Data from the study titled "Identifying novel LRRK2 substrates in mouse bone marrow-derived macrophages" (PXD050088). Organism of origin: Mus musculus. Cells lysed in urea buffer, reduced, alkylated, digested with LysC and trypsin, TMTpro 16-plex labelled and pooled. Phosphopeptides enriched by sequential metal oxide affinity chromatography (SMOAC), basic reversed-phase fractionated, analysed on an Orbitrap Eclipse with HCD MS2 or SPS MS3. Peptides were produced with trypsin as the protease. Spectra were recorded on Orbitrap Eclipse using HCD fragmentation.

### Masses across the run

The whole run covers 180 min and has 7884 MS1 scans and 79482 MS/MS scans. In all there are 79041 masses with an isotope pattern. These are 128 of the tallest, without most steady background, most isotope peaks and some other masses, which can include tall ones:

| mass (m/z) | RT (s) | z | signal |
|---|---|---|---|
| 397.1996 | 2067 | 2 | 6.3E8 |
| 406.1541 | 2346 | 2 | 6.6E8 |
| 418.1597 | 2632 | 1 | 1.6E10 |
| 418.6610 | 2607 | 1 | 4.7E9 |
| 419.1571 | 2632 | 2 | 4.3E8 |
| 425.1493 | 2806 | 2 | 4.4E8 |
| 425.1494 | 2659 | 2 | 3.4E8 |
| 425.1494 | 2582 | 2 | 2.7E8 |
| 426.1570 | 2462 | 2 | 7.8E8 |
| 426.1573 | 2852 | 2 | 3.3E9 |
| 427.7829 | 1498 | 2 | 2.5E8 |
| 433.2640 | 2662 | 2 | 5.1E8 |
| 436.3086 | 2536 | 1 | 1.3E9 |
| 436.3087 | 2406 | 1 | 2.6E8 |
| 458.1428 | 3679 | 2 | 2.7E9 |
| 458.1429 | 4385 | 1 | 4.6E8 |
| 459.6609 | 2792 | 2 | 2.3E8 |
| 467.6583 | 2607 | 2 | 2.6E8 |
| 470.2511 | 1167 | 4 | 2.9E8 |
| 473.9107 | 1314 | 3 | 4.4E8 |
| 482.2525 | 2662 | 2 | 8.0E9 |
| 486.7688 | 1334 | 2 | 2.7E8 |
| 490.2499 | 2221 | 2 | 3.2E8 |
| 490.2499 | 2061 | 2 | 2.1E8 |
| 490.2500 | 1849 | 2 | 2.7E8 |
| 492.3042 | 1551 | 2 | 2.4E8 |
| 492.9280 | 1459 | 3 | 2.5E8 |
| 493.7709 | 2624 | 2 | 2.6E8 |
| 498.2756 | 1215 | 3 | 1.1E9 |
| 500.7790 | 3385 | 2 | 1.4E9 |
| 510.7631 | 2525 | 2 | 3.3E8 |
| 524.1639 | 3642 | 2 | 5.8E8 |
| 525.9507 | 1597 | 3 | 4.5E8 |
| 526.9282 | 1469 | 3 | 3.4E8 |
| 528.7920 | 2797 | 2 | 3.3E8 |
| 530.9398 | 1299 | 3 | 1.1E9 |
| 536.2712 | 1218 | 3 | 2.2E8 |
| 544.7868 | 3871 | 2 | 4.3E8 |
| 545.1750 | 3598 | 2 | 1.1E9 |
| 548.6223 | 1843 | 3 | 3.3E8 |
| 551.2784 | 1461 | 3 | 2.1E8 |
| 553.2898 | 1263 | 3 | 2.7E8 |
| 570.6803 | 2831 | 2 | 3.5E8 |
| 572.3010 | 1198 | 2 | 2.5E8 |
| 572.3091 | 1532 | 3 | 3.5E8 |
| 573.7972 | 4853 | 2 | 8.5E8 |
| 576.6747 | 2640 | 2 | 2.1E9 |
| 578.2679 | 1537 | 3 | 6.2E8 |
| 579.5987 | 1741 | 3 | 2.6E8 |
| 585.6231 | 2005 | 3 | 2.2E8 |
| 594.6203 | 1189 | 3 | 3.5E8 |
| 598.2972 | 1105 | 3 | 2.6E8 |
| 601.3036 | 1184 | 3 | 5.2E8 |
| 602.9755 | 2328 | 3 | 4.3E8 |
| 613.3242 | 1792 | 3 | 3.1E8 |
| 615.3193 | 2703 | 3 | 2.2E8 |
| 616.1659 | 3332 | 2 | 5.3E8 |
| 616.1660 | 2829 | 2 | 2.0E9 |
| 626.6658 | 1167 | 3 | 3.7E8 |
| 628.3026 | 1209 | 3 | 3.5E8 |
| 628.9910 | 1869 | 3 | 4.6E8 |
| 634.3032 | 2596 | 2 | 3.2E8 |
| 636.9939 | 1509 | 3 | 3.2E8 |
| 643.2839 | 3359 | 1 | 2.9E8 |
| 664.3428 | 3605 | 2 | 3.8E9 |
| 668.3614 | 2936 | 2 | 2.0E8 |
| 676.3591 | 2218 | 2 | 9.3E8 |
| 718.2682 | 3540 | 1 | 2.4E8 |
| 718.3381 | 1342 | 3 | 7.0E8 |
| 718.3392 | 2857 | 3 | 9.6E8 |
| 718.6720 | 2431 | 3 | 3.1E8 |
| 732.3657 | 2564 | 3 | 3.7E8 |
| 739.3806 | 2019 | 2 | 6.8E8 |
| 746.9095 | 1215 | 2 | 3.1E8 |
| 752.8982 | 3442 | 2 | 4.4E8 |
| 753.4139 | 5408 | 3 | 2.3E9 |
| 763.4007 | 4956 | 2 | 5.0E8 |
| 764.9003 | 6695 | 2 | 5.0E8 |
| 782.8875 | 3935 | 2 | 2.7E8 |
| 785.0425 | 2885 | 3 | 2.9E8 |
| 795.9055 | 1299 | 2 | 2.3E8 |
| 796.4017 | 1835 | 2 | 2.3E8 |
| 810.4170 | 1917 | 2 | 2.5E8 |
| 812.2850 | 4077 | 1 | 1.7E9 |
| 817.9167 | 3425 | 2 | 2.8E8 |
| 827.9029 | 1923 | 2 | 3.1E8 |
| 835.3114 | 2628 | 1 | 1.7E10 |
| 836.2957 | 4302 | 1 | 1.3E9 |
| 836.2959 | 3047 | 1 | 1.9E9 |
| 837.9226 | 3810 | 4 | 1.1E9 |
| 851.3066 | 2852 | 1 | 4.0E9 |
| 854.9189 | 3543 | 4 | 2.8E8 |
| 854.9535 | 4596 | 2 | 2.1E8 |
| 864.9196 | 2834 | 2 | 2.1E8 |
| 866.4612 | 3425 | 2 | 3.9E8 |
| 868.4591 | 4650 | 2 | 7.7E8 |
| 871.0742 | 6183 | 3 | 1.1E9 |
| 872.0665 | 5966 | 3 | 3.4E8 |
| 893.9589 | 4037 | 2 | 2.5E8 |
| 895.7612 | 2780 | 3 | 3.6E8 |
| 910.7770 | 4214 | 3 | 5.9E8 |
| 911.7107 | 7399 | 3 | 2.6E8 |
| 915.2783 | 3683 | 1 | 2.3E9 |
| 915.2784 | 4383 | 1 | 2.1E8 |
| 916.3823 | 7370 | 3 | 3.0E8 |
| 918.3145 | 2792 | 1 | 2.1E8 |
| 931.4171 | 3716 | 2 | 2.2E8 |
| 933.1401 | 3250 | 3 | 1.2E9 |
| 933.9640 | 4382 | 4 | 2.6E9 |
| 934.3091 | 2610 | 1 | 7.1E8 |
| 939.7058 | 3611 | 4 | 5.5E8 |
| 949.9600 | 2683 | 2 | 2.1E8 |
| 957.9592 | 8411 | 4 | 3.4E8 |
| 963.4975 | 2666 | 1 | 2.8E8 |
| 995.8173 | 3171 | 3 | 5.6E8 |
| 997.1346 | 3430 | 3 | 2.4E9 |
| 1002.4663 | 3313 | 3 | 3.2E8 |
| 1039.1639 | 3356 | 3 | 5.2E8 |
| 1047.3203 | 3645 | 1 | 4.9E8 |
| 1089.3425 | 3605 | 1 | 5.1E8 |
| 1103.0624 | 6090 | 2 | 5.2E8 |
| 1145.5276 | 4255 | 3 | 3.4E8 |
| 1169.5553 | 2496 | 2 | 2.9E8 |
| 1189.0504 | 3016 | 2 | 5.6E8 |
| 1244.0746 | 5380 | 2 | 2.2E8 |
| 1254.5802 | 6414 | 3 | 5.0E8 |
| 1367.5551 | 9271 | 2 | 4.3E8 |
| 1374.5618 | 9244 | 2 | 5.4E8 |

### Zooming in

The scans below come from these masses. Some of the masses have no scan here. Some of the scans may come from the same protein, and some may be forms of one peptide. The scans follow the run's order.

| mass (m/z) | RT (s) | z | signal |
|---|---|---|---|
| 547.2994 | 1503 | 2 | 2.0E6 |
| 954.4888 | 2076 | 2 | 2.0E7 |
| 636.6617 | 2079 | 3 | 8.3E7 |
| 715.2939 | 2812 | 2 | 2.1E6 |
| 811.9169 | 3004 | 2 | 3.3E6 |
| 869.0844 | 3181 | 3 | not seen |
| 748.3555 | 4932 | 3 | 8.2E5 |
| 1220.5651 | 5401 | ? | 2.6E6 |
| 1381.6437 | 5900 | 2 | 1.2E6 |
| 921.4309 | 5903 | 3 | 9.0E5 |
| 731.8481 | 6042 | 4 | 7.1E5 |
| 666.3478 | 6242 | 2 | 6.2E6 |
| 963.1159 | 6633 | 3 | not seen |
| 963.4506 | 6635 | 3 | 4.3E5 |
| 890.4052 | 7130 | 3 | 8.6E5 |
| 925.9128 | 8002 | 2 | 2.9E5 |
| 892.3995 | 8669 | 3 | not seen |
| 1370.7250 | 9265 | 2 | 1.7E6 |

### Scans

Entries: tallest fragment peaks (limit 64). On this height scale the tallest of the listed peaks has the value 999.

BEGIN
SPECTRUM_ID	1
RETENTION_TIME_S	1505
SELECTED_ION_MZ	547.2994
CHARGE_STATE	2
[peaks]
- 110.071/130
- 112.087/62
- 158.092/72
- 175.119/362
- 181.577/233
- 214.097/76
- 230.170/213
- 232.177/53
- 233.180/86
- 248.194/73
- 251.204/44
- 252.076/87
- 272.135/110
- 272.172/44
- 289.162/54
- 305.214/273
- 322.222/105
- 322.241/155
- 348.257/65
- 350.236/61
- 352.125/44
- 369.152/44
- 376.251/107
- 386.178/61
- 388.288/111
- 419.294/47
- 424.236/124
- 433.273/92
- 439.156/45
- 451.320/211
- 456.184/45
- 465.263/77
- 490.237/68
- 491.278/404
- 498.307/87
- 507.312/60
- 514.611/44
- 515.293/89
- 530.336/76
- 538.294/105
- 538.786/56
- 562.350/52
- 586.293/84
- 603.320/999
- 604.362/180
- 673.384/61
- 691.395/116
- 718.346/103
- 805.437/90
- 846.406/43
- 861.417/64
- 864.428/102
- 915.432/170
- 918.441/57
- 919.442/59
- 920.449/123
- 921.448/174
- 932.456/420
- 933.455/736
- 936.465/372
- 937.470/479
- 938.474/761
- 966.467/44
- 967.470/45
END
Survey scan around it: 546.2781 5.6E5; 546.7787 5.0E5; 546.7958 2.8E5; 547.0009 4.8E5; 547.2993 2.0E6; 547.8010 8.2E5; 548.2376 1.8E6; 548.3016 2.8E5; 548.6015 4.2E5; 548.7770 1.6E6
Peak annotations: {"y1": 175.119, "y2": 289.162, "y4": 490.237, "y5": 603.320, "y6": 718.346, "b1": 376.251, "b2": 491.278, "b3": 604.362, "b4": 691.395, "b5": 805.437, "y1-NH3": 158.092, "y2-NH3": 272.135, "y3-NH3": 386.178, "y5-NH3": 586.293, "b4-H2O": 673.384, "a1": 348.257, "precursor-H2O²⁺": 538.294, "precursor-NH3²⁺": 538.786, "immonium R-NH3": 112.087, "whole tag": 305.214}
Leading candidate: [TMTpro]-ADLSNNR
Probability: 99%
From: Beta-glucuronidase (Gusb, P12265)

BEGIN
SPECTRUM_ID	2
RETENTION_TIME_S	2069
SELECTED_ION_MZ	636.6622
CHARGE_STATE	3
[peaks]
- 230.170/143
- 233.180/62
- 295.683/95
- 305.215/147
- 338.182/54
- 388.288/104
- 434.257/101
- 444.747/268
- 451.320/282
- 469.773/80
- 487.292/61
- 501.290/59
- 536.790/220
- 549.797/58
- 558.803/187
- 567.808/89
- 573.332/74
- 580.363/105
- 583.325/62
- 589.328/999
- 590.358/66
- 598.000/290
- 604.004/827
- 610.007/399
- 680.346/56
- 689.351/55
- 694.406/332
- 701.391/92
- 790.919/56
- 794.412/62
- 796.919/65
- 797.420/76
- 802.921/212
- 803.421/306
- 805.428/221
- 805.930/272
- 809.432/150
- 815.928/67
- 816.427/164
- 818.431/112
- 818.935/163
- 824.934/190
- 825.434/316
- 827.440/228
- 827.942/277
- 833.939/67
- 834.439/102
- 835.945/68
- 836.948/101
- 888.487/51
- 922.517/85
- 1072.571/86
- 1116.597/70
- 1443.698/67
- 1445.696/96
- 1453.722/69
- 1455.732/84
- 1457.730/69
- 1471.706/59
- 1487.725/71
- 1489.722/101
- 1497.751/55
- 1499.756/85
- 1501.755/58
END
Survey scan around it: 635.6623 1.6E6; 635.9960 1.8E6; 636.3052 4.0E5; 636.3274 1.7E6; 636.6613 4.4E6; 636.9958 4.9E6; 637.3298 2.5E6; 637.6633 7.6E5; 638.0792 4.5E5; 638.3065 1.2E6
Peak annotations: {"y1": 451.320, "y2": 580.363, "y3": 694.406, "y4": 809.432, "y5": 922.517, "b1": 434.257, "b2": 590.358, "b2²⁺": 295.683, "b2-NH3": 573.332, "b3-NH3": 701.391, "b5-H3PO4": 888.487, "b5-H3PO4²⁺": 444.747, "b6-H3PO4²⁺": 501.290, "b7-H3PO4": 1116.597, "b7-H3PO4²⁺": 558.803, "b9-H3PO4²⁺": 680.346, "precursor-H3PO4³⁺": 604.004, "whole tag": 305.215}
Leading candidate: [TMTpro]-ERQTS[Phospho]LDNEK[TMTpro]
Probability: 80%
Also possible: [TMTpro]-ERQT[Phospho]SLDNEK[TMTpro], probability 15%
From: Protein bicaudal D homolog 2 (Bicd2, Q921C5)

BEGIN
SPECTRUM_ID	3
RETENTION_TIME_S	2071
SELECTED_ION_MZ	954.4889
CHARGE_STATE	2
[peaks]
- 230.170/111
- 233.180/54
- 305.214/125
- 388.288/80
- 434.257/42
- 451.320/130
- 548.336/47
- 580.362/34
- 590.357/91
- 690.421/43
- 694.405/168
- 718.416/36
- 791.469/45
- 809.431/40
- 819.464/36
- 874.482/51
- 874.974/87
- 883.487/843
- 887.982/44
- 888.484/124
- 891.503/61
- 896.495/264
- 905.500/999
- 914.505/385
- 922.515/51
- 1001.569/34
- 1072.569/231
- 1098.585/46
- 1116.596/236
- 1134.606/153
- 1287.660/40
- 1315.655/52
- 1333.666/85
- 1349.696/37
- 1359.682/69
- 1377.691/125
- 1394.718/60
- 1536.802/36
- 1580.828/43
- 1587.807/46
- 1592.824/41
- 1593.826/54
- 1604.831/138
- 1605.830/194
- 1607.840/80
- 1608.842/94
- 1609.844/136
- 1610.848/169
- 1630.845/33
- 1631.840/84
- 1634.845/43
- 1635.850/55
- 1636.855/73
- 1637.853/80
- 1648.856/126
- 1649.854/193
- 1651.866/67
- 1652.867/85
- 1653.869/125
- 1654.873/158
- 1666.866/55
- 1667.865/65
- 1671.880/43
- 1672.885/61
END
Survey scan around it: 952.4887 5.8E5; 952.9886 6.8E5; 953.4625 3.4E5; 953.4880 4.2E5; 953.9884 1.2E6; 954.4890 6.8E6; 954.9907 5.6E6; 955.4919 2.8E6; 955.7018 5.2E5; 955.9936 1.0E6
Peak annotations: {"y1": 451.320, "y2": 580.362, "y3": 694.405, "y4": 809.431, "y5": 922.515, "b1": 434.257, "b2": 590.357, "b3": 718.416, "b4": 819.464, "b5-H3PO4": 888.484, "b6-H3PO4": 1001.569, "b7-H3PO4": 1116.596, "b9-H3PO4": 1359.682, "a3": 690.421, "a4": 791.469, "precursor-H3PO4²⁺": 905.500, "whole tag": 305.214}
Leading candidate: [TMTpro]-ERQTS[Phospho]LDNEK[TMTpro]
Probability: 95%
From: Protein bicaudal D homolog 2 (Bicd2, Q921C5)

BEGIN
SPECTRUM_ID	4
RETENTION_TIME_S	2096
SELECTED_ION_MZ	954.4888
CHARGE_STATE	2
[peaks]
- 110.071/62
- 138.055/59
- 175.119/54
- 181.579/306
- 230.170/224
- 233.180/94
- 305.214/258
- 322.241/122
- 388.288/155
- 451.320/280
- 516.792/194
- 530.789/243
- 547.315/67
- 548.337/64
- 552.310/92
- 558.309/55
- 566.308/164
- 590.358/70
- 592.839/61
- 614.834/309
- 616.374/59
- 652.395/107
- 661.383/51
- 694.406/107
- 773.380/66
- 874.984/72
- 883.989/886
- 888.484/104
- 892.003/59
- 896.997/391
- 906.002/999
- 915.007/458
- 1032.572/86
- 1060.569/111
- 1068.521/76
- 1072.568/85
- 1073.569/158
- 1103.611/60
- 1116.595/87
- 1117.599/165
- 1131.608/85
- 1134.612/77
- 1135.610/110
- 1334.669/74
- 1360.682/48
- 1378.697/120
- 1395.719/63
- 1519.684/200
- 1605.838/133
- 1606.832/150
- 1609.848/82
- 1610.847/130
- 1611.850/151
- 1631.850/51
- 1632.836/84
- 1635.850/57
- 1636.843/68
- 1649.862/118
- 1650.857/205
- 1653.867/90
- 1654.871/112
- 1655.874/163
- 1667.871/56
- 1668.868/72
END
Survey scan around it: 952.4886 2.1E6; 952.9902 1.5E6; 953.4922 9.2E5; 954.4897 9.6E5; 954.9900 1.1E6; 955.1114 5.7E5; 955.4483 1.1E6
Same precursor as scan 3 and at about the same time. Shared peaks include that scan's b2, y1 and y3.
Peak annotations: {"y1": 451.320, "y3": 694.406, "b2": 590.358, "b5-H3PO4": 888.484, "b7-H3PO4": 1116.595, "whole tag": 305.214}
Leading candidate: [TMTpro]-ERQTS[Phospho]LDNEK[TMTpro]
Probability: 60%
Also possible: [TMTpro]-ERQT[Phospho]SLDNEK[TMTpro], probability 30%
From: Protein bicaudal D homolog 2 (Bicd2, Q921C5)

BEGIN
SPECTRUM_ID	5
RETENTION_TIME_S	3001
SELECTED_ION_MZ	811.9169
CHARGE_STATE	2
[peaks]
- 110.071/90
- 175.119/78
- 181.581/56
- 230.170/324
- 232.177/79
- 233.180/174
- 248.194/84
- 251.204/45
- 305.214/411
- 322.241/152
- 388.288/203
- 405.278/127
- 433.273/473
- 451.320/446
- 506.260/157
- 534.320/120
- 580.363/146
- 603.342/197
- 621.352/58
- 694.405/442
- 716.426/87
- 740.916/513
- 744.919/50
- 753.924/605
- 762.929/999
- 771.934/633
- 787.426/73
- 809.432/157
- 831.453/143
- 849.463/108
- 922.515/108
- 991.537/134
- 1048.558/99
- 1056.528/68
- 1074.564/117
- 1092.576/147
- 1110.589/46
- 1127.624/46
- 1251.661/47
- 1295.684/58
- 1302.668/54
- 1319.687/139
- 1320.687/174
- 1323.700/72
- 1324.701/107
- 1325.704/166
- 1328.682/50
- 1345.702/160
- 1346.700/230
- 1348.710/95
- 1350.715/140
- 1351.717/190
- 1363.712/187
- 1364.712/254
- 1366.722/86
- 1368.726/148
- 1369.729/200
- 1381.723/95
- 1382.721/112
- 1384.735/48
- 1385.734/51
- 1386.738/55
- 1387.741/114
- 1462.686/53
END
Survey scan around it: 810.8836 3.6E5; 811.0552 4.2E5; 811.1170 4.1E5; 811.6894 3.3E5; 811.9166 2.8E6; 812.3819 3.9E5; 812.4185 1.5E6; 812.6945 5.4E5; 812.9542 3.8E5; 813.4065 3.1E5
Relative to scan 3, this peptide measures about 285.14 Da lighter. The peaks in common include scan 3's y1, y2, y3, y4 and y5. Moved by the same mass: that scan's b3 to 433.273 (b1 here), b4 to 534.320 (b2 here).
Peak annotations: {"y1": 451.320, "y2": 580.363, "y3": 694.405, "y4": 809.432, "y5": 922.515, "b1": 433.273, "b2": 534.320, "y6-H3PO4": 991.537, "y7-H3PO4": 1092.576, "b3-H3PO4": 603.342, "b4-H3PO4": 716.426, "b5-H3PO4": 831.453, "a1": 405.278, "precursor-H3PO4²⁺": 762.929, "whole tag": 305.214}
Leading candidate: [TMTpro]-QTS[Phospho]LDNEK[TMTpro]
Probability: 99%
From: Protein bicaudal D homolog 2 (Bicd2, Q921C5)

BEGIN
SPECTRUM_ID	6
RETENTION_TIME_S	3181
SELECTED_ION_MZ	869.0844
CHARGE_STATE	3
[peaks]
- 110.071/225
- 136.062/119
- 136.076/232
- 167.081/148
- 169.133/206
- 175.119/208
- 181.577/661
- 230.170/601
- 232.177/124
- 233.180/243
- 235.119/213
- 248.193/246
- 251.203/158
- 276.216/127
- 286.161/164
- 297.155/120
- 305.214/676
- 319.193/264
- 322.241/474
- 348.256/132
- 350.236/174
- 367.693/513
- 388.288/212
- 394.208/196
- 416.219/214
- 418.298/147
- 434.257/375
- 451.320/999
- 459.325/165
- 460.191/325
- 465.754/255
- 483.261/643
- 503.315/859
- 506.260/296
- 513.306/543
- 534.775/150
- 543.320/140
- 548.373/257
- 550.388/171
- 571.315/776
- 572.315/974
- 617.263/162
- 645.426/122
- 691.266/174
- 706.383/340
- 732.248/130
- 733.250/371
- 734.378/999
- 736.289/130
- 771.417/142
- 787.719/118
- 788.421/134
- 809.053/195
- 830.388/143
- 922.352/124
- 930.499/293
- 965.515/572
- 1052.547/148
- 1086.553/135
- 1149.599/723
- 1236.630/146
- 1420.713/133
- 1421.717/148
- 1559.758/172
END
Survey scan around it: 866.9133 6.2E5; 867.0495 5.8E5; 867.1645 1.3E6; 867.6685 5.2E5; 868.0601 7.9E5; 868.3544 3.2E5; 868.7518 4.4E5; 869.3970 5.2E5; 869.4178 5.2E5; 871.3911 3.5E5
Peak annotations: no assignments
Leading candidate: no reliable match

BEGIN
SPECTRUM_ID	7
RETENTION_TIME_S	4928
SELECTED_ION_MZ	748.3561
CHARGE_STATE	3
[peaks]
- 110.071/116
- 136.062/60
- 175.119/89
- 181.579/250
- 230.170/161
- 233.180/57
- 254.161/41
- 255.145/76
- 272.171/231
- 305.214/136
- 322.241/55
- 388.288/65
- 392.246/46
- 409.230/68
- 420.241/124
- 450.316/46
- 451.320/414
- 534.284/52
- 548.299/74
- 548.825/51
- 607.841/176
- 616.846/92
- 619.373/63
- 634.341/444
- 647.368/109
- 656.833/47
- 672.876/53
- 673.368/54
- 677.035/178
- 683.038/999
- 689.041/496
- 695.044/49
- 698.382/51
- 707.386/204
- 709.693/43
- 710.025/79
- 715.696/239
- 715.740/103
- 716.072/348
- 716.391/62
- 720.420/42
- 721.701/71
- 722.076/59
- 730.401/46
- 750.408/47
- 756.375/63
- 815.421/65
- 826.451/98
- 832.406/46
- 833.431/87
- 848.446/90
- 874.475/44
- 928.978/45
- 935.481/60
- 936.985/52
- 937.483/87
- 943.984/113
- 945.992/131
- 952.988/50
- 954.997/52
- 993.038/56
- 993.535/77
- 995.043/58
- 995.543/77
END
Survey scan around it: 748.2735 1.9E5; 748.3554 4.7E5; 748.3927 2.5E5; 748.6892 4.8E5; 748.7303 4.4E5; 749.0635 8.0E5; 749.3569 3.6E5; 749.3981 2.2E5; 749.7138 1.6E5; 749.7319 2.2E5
Peak annotations: {"y1": 175.119, "y2": 272.171, "y3": 409.230, "y5": 634.341, "y10²⁺": 656.833, "b1": 392.246, "y2-H2O": 254.161, "y2-NH3": 255.145, "y7-H3PO4": 832.406, "y10-H3PO4²⁺": 607.841, "y13-H3PO4²⁺": 750.408, "b3-H3PO4": 548.299, "b6-H3PO4": 833.431, "b10-H3PO4²⁺": 672.876, "b11-H3PO4²⁺": 756.375, "precursor-H3PO4³⁺": 715.696, "immonium H": 110.071, "whole tag": 305.214}
Leading candidate: [TMTpro]-SSS[Phospho]LGDLLRES[Phospho]PQHPR
Probability: 60%
Also possible: [TMTpro]-SS[Phospho]SLGDLLRES[Phospho]PQHPR, probability 35%
From: Pleckstrin homology domain-containing family O member 2 (Plekho2, Q8K124)

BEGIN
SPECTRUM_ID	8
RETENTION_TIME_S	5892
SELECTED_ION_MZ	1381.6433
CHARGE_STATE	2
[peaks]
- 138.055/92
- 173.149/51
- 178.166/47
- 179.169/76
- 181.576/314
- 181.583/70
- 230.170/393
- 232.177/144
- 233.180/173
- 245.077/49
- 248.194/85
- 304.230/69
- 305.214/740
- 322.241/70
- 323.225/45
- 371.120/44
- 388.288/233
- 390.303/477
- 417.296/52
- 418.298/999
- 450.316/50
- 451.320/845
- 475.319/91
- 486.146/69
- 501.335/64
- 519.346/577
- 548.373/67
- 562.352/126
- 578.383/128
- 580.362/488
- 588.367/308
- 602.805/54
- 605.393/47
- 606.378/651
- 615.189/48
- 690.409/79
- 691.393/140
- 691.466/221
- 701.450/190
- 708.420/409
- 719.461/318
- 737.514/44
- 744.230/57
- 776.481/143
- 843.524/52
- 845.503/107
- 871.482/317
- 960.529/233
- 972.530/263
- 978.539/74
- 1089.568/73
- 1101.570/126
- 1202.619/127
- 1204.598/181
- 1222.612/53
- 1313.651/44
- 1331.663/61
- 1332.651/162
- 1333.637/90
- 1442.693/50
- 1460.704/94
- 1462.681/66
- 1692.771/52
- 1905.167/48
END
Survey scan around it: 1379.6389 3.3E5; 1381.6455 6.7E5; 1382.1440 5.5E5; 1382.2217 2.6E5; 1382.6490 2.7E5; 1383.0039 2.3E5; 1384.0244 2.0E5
Peak annotations: {"y1": 451.320, "y2": 580.362, "y3": 708.420, "y4": 871.482, "y5": 972.530, "y6": 1101.570, "y7": 1202.619, "y8": 1331.663, "y9": 1460.704, "b1": 418.298, "b2": 519.346, "b3": 606.378, "b4": 719.461, "b5": 776.481, "y2-H2O": 562.352, "y3-H2O": 690.409, "y3-NH3": 691.393, "y8-H2O": 1313.651, "y9-H2O": 1442.693, "b2-H2O": 501.335, "b3-H2O": 588.367, "b4-H2O": 701.450, "b6-H3PO4": 845.503, "b7-H3PO4": 960.529, "b8-H3PO4": 1089.568, "b9-H3PO4": 1204.598, "b10-H3PO4": 1333.637, "b11-H3PO4": 1462.681, "b13-H3PO4": 1692.771, "a1": 390.303, "a3": 578.383, "a4": 691.466, "precursor-H3PO4²⁺": 1332.651, "int DE": 245.077, "whole tag": 305.214}
Leading candidate: [TMTpro]-LTSIGS[Phospho]DEDEETETYQEK[TMTpro]
Probability: 99%
From: Solute carrier family 12 member 6 (Slc12a6, Q924N4)

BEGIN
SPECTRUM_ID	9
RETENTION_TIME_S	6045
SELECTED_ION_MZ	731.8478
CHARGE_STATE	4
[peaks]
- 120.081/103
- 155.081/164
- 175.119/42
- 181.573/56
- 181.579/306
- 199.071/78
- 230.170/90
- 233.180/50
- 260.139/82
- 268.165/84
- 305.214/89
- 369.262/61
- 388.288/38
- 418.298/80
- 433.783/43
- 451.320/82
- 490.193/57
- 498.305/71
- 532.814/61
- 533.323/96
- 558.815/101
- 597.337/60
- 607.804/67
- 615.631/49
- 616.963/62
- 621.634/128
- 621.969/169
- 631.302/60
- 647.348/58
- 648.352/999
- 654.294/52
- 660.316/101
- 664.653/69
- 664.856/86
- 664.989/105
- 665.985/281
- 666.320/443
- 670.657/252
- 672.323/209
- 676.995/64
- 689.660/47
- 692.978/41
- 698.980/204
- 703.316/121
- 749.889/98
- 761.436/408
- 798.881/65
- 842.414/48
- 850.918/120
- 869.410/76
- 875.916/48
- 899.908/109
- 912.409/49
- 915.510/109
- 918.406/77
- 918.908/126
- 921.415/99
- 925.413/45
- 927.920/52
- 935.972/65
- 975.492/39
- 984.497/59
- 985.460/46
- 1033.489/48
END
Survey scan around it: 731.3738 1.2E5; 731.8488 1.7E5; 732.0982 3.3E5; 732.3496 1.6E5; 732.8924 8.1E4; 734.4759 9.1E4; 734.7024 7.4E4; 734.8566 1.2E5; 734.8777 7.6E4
Peak annotations: {"y1": 175.119, "y10²⁺": 607.804, "b1": 418.298, "b2": 533.323, "b3": 648.352, "b4": 761.436, "b6": 915.510, "y10-H3PO4²⁺": 558.815, "y12-H3PO4²⁺": 664.856, "y14-H3PO4²⁺": 798.881, "y16-H3PO4²⁺": 899.908, "y19-H3PO4²⁺": 1033.489, "int IPG": 268.165, "whole tag": 305.214}
Leading candidate: [TMTpro]-IDDIPGLSDTS[Phospho]PDLSSRSSS[Phospho]RVR
Probability: 15%
Also possible: [TMTpro]-IDDIPGLSDTS[Phospho]PDLSSRS[Phospho]SSRVR, probability 15%; [TMTpro]-IDDIPGLSDTS[Phospho]PDLS[Phospho]SRSSSRVR, probability 15%; [TMTpro]-IDDIPGLSDTS[Phospho]PDLSS[Phospho]RSSSRVR, probability 15%; anything else, probability 40%
From: Solute carrier family 12 member 6 (Slc12a6, Q924N4), if the peptide is right

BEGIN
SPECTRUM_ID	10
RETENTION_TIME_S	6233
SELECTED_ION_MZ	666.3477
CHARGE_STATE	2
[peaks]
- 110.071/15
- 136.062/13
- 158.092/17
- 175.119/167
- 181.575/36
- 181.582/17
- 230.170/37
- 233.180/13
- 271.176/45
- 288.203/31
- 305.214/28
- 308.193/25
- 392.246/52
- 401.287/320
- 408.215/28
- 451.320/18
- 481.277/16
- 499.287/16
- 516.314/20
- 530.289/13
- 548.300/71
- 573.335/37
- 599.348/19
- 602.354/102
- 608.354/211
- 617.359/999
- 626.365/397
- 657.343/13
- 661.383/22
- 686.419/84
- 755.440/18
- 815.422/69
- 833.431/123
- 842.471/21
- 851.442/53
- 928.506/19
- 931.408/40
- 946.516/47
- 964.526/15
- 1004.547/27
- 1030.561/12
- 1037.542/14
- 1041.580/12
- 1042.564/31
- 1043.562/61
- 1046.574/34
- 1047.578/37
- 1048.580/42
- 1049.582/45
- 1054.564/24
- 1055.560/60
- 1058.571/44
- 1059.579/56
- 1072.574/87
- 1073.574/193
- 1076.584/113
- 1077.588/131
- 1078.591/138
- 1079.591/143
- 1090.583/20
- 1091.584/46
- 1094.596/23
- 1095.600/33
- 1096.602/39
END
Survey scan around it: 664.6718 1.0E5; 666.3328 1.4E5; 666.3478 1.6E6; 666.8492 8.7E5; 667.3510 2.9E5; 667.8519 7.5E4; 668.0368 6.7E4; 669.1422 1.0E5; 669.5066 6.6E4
Peak annotations: {"y1": 175.119, "y2": 288.203, "y3": 401.287, "y4": 516.314, "y5": 573.335, "y6": 686.419, "b1": 392.246, "b6": 931.408, "y1-NH3": 158.092, "y2-NH3": 271.176, "y4-NH3": 499.287, "y7-H3PO4": 755.440, "y8-H3PO4": 842.471, "b3-H3PO4": 548.300, "b4-H3PO4": 661.383, "b6-H3PO4": 833.431, "b7-H3PO4": 946.516, "precursor-H3PO4²⁺": 617.359, "precursor-H2O²⁺": 657.343, "whole tag": 305.214}
Leading candidate: [TMTpro]-SSS[Phospho]LGDLLR
Probability: 80%
Also possible: [TMTpro]-SS[Phospho]SLGDLLR, probability 20%
From: Pleckstrin homology domain-containing family O member 2 (Plekho2, Q8K124)

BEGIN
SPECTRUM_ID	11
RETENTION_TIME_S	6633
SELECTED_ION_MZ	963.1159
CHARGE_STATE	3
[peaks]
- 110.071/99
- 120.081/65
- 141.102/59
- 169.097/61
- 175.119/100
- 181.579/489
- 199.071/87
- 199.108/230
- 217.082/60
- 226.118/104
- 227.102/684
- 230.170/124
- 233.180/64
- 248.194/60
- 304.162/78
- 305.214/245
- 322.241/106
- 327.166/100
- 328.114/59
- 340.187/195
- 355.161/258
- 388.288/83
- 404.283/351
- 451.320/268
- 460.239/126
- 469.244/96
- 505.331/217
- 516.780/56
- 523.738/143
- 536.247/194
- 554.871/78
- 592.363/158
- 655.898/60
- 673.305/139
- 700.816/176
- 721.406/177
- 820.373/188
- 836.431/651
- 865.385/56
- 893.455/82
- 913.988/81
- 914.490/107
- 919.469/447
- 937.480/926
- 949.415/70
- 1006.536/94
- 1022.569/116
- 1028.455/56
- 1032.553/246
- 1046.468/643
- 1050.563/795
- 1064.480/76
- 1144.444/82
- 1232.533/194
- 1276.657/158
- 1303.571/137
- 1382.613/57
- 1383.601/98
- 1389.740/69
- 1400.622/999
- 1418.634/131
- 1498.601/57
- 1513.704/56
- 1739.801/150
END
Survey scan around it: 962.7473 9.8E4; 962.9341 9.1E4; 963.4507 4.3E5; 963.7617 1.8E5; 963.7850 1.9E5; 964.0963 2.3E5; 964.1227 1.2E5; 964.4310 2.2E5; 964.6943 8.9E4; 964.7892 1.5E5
Peak annotations: {"y1": 175.119, "y2": 304.162, "y8": 1144.444, "y12": 1498.601, "b1": 404.283, "b2": 505.331, "b3": 592.363, "b4": 721.406, "b5": 836.431, "b6": 937.480, "b7": 1050.563, "b9": 1276.657, "b10": 1389.740, "y4-H3PO4": 536.247, "y5-H3PO4": 673.305, "y6-H3PO4": 820.373, "y7-H3PO4": 949.415, "y8-H3PO4": 1046.468, "y8-H3PO4²⁺": 523.738, "y10-H3PO4": 1232.533, "y11-H3PO4": 1303.571, "y12-H3PO4": 1400.622, "y12-H3PO4²⁺": 700.816, "y13-H3PO4": 1513.704, "y15-H3PO4": 1739.801, "b6-H2O": 919.469, "b7-H2O": 1032.553, "a7": 1022.569, "int PA-CO": 141.102, "int PA": 169.097, "int SE-H2O": 199.071, "int PE-CO": 199.108, "int SE": 217.082, "int PAG": 226.118, "int PE": 227.102, "int LPE": 340.187, "int PAGE": 355.161, "immonium H": 110.071, "immonium F": 120.081, "whole tag": 305.214}
Leading candidate: [TMTpro]-VTSEDTLPELPAGEPEFHYS[Phospho]ER
Probability: 99%
From: Differentially expressed in FDCP 8 (Def8, Q99J78)

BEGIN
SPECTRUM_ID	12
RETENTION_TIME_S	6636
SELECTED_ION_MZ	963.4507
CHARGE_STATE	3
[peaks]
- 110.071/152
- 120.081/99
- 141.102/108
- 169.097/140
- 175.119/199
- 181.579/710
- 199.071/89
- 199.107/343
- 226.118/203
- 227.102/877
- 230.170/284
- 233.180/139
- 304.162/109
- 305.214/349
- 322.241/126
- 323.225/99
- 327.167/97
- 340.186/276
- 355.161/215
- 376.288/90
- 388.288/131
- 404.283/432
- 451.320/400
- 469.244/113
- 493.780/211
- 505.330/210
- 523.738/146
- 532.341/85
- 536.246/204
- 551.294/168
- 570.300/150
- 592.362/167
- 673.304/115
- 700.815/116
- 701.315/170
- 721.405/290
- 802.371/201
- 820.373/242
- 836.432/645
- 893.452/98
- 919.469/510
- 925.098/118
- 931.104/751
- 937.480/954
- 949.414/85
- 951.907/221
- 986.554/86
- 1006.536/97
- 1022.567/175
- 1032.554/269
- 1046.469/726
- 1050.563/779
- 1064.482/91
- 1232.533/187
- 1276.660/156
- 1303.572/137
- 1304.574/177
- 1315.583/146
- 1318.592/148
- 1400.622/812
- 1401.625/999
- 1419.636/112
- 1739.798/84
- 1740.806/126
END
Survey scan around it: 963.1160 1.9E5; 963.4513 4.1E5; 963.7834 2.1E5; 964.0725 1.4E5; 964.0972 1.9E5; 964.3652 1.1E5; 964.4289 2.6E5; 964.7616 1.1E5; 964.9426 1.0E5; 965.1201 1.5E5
Peak annotations: {"y1": 175.119, "y2": 304.162, "b1": 404.283, "b2": 505.330, "b3": 592.362, "b4": 721.405, "b5": 836.432, "b6": 937.480, "b7": 1050.563, "b9": 1276.660, "y4-H3PO4": 536.246, "y5-H3PO4": 673.304, "y6-H3PO4": 820.373, "y7-H3PO4": 949.414, "y8-H3PO4": 1046.469, "y8-H3PO4²⁺": 523.738, "y10-H3PO4": 1232.533, "y11-H3PO4": 1303.572, "y12-H3PO4": 1400.622, "y12-H3PO4²⁺": 700.815, "y15-H3PO4": 1739.798, "b6-H2O": 919.469, "b7-H2O": 1032.554, "a1": 376.288, "a7": 1022.567, "int PA-CO": 141.102, "int PA": 169.097, "int PE-CO": 199.107, "int PAG": 226.118, "int PE": 227.102, "int LPE": 340.186, "int PAGE": 355.161, "immonium H": 110.071, "immonium F": 120.081, "whole tag": 305.214, "y12-H3PO4²⁺ isotope": 701.315, "y11-H3PO4 isotope": 1304.574, "y12-H3PO4 isotope": 1401.625, "y15-H3PO4 isotope": 1740.806}
Leading candidate: [TMTpro]-VTSEDTLPELPAGEPEFHYS[Phospho]ER via the M+1 peak
Probability: 99%
From: Differentially expressed in FDCP 8 (Def8, Q99J78)

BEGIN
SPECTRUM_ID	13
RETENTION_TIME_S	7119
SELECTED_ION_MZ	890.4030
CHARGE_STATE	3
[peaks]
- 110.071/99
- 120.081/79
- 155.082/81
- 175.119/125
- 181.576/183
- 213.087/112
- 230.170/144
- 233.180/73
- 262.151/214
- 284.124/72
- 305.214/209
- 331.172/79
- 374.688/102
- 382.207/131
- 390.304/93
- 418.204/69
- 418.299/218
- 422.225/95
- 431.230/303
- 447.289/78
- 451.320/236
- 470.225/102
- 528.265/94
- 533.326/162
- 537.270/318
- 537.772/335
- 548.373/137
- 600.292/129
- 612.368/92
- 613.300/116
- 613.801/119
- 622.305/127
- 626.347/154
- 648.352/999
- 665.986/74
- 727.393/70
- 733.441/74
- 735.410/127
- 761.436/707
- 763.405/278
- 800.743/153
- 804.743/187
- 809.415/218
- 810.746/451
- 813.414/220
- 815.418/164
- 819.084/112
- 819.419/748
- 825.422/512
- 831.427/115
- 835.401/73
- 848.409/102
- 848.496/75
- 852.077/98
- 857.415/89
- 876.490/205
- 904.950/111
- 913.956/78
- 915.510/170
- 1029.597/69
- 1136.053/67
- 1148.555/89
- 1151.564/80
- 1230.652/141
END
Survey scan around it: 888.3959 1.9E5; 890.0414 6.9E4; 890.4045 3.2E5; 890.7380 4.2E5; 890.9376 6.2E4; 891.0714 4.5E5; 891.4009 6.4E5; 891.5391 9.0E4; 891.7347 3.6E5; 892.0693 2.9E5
Peak annotations: {"y1": 175.119, "y2": 262.151, "b1": 418.299, "b2": 533.326, "b3": 648.352, "b4": 761.436, "b6": 915.510, "b9": 1230.652, "y3-H3PO4": 331.172, "y4-H3PO4": 418.204, "y7-H3PO4²⁺": 374.688, "y8-H3PO4²⁺": 431.230, "y10-H3PO4²⁺": 537.270, "a1": 390.304, "a4": 733.441, "int PGLSD": 470.225, "whole tag": 305.214, "y10-H3PO4²⁺ isotope": 537.772}
Leading candidate: [TMTpro]-IDDIPGLSDTS[Phospho]PDLSSRSS[Phospho]SR
Probability: 60%
Also possible: [TMTpro]-IDDIPGLSDTS[Phospho]PDLSSRS[Phospho]SSR, probability 15%; [TMTpro]-IDDIPGLSDTS[Phospho]PDLSSRSSS[Phospho]R, probability 5%; anything else, probability 20%
From: Solute carrier family 12 member 6 (Slc12a6, Q924N4), if the peptide is right

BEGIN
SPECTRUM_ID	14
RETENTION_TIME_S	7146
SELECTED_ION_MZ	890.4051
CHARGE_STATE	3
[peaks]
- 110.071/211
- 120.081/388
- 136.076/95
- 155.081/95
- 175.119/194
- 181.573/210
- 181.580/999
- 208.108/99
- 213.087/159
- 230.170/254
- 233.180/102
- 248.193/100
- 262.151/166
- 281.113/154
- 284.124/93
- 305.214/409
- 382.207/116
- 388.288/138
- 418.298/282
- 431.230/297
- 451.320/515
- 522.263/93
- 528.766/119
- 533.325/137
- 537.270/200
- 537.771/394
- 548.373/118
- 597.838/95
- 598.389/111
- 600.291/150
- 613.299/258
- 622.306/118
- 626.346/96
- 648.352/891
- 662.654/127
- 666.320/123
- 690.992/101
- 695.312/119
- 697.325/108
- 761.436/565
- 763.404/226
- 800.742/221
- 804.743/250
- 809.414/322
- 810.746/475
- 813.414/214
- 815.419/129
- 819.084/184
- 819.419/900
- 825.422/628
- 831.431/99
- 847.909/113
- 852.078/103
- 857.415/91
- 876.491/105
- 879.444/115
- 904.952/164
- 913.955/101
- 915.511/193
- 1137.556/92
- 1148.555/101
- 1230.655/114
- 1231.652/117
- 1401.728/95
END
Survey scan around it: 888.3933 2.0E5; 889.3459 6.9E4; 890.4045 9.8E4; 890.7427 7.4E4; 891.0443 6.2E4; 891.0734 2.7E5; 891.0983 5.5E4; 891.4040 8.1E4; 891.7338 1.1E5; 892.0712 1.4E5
Peak annotations: {"y1": 175.119, "y2": 262.151, "b1": 418.298, "b2": 533.325, "b3": 648.352, "b4": 761.436, "b6": 915.511, "b9": 1230.655, "y8-H3PO4²⁺": 431.230, "y10-H3PO4²⁺": 537.270, "whole tag": 305.214, "b9 isotope": 1231.652}
Leading candidate: [TMTpro]-IDDIPGLSDTS[Phospho]PDLSSRSS[Phospho]SR
Probability: 25%
Also possible: [TMTpro]-IDDIPGLSDTS[Phospho]PDLS[Phospho]SRSSSR, probability 20%; [TMTpro]-IDDIPGLSDTS[Phospho]PDLSS[Phospho]RSSSR, probability 20%; [TMTpro]-IDDIPGLSDTS[Phospho]PDLSSRS[Phospho]SSR, probability 15%; anything else, probability 20%
From: Solute carrier family 12 member 6 (Slc12a6, Q924N4), if the peptide is right

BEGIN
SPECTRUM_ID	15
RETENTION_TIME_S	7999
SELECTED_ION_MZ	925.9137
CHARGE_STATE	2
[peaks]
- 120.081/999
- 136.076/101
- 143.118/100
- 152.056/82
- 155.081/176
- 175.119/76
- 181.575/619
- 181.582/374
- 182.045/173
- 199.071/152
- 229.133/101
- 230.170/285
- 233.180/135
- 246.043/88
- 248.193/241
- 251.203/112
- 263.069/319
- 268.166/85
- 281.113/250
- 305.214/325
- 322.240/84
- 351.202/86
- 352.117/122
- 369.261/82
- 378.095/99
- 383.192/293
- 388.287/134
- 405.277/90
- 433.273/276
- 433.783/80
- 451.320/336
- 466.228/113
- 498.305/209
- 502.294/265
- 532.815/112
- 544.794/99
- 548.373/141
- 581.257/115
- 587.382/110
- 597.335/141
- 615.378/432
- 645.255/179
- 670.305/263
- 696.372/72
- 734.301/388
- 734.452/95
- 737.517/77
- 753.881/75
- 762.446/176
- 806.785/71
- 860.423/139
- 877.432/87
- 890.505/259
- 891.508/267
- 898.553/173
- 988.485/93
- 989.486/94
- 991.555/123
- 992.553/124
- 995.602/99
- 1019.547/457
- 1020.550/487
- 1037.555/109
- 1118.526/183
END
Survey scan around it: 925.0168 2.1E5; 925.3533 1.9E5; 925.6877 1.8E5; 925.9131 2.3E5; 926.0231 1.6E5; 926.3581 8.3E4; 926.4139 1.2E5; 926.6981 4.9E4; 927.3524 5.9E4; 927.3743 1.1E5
Peak annotations: {"y3": 352.117, "y7": 734.301, "b1": 433.273, "b4": 860.423, "b5": 988.485, "y7-CH4SO": 670.305, "b2-H3PO4": 502.294, "b3-H3PO4": 615.378, "b4-H3PO4": 762.446, "b5-H3PO4": 890.505, "b6-H3PO4": 1019.547, "a1": 405.277, "int PGL": 268.166, "int DM[Oxidation]D": 378.095, "int PGLD": 383.192, "int PGLDM[Oxidation]D": 645.255, "immonium F": 120.081, "whole tag": 305.214, "b5-H3PO4 isotope": 891.508, "b5 isotope": 989.486, "b6-H3PO4 isotope": 1020.550}
Leading candidate: [TMTpro]-QS[Phospho]LFQEPGLDM[Oxidation]DA
Probability: 99%
From: Differentially expressed in FDCP 8 (Def8, Q99J78)

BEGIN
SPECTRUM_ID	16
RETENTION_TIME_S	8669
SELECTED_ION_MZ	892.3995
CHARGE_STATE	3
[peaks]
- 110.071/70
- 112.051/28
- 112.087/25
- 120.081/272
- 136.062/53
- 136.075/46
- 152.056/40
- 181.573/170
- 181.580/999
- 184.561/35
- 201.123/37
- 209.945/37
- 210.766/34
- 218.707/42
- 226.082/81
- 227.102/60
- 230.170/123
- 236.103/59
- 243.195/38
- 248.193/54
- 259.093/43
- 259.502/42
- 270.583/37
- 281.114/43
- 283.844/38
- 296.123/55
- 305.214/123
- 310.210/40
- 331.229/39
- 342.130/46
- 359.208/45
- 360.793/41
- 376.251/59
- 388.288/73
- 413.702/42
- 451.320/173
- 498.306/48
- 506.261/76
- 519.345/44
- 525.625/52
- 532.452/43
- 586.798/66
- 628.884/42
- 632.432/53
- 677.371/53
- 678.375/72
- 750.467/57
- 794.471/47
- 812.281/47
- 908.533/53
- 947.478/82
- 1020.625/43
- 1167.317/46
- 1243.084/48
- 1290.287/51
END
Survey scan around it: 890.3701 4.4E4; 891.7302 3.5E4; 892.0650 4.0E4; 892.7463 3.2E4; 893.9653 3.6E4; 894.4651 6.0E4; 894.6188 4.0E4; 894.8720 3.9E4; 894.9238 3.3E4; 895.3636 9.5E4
Peak annotations: no assignments
Leading candidate: not identified

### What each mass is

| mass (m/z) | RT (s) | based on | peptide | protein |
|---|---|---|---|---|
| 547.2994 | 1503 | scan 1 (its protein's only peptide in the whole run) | [TMTpro]-ADLSNNR | Gusb (rests on one peptide) |
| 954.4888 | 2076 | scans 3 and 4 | [TMTpro]-ERQTS[Phospho]LDNEK[TMTpro] | Bicd2 |
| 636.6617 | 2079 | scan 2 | [TMTpro]-ERQTS[Phospho]LDNEK[TMTpro] (site uncertain) | Bicd2 |
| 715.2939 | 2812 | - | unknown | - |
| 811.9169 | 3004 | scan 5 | [TMTpro]-QTS[Phospho]LDNEK[TMTpro] | Bicd2 |
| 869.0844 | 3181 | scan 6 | unknown | - |
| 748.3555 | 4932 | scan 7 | [TMTpro]-SSS[Phospho]LGDLLRES[Phospho]PQHPR (site uncertain) | Plekho2 |
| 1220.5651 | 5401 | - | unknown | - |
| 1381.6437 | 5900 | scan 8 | [TMTpro]-LTSIGS[Phospho]DEDEETETYQEK[TMTpro] | Slc12a6 |
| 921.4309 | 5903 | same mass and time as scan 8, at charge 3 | [TMTpro]-LTSIGS[Phospho]DEDEETETYQEK[TMTpro] | Slc12a6 |
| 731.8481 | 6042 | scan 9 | [TMTpro]-IDDIPGLSDTS[Phospho]PDLSSRSSS[Phospho]RVR (only a guess) | Slc12a6, if the peptide is right |
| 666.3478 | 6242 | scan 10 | [TMTpro]-SSS[Phospho]LGDLLR (site uncertain) | Plekho2 |
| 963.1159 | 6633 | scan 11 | [TMTpro]-VTSEDTLPELPAGEPEFHYS[Phospho]ER | Def8 |
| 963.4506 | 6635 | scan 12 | [TMTpro]-VTSEDTLPELPAGEPEFHYS[Phospho]ER via the M+1 peak | Def8 |
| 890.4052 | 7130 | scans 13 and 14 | [TMTpro]-IDDIPGLSDTS[Phospho]PDLSSRSS[Phospho]SR (uncertain) | Slc12a6, if the peptide is right |
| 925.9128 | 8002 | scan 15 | [TMTpro]-QS[Phospho]LFQEPGLDM[Oxidation]DA | Def8 |
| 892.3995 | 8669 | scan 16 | unknown | - |
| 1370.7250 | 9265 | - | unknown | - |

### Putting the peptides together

- Scans 2, 3, 4 and 5: 2 peptides of Protein bicaudal D homolog 2 (Bicd2, Q921C5). These scans cover residues 407-416 of its 820 residues.
- Scans 7 and 10: 2 peptides of Pleckstrin homology domain-containing family O member 2 (Plekho2, Q8K124). These scans cover residues 393-408 of its 495 residues.
- Scans 11, 12 and 15: 2 peptides of Differentially expressed in FDCP 8 (Def8, Q99J78). These scans cover residues 35-56 and 436-448 of its 448 residues.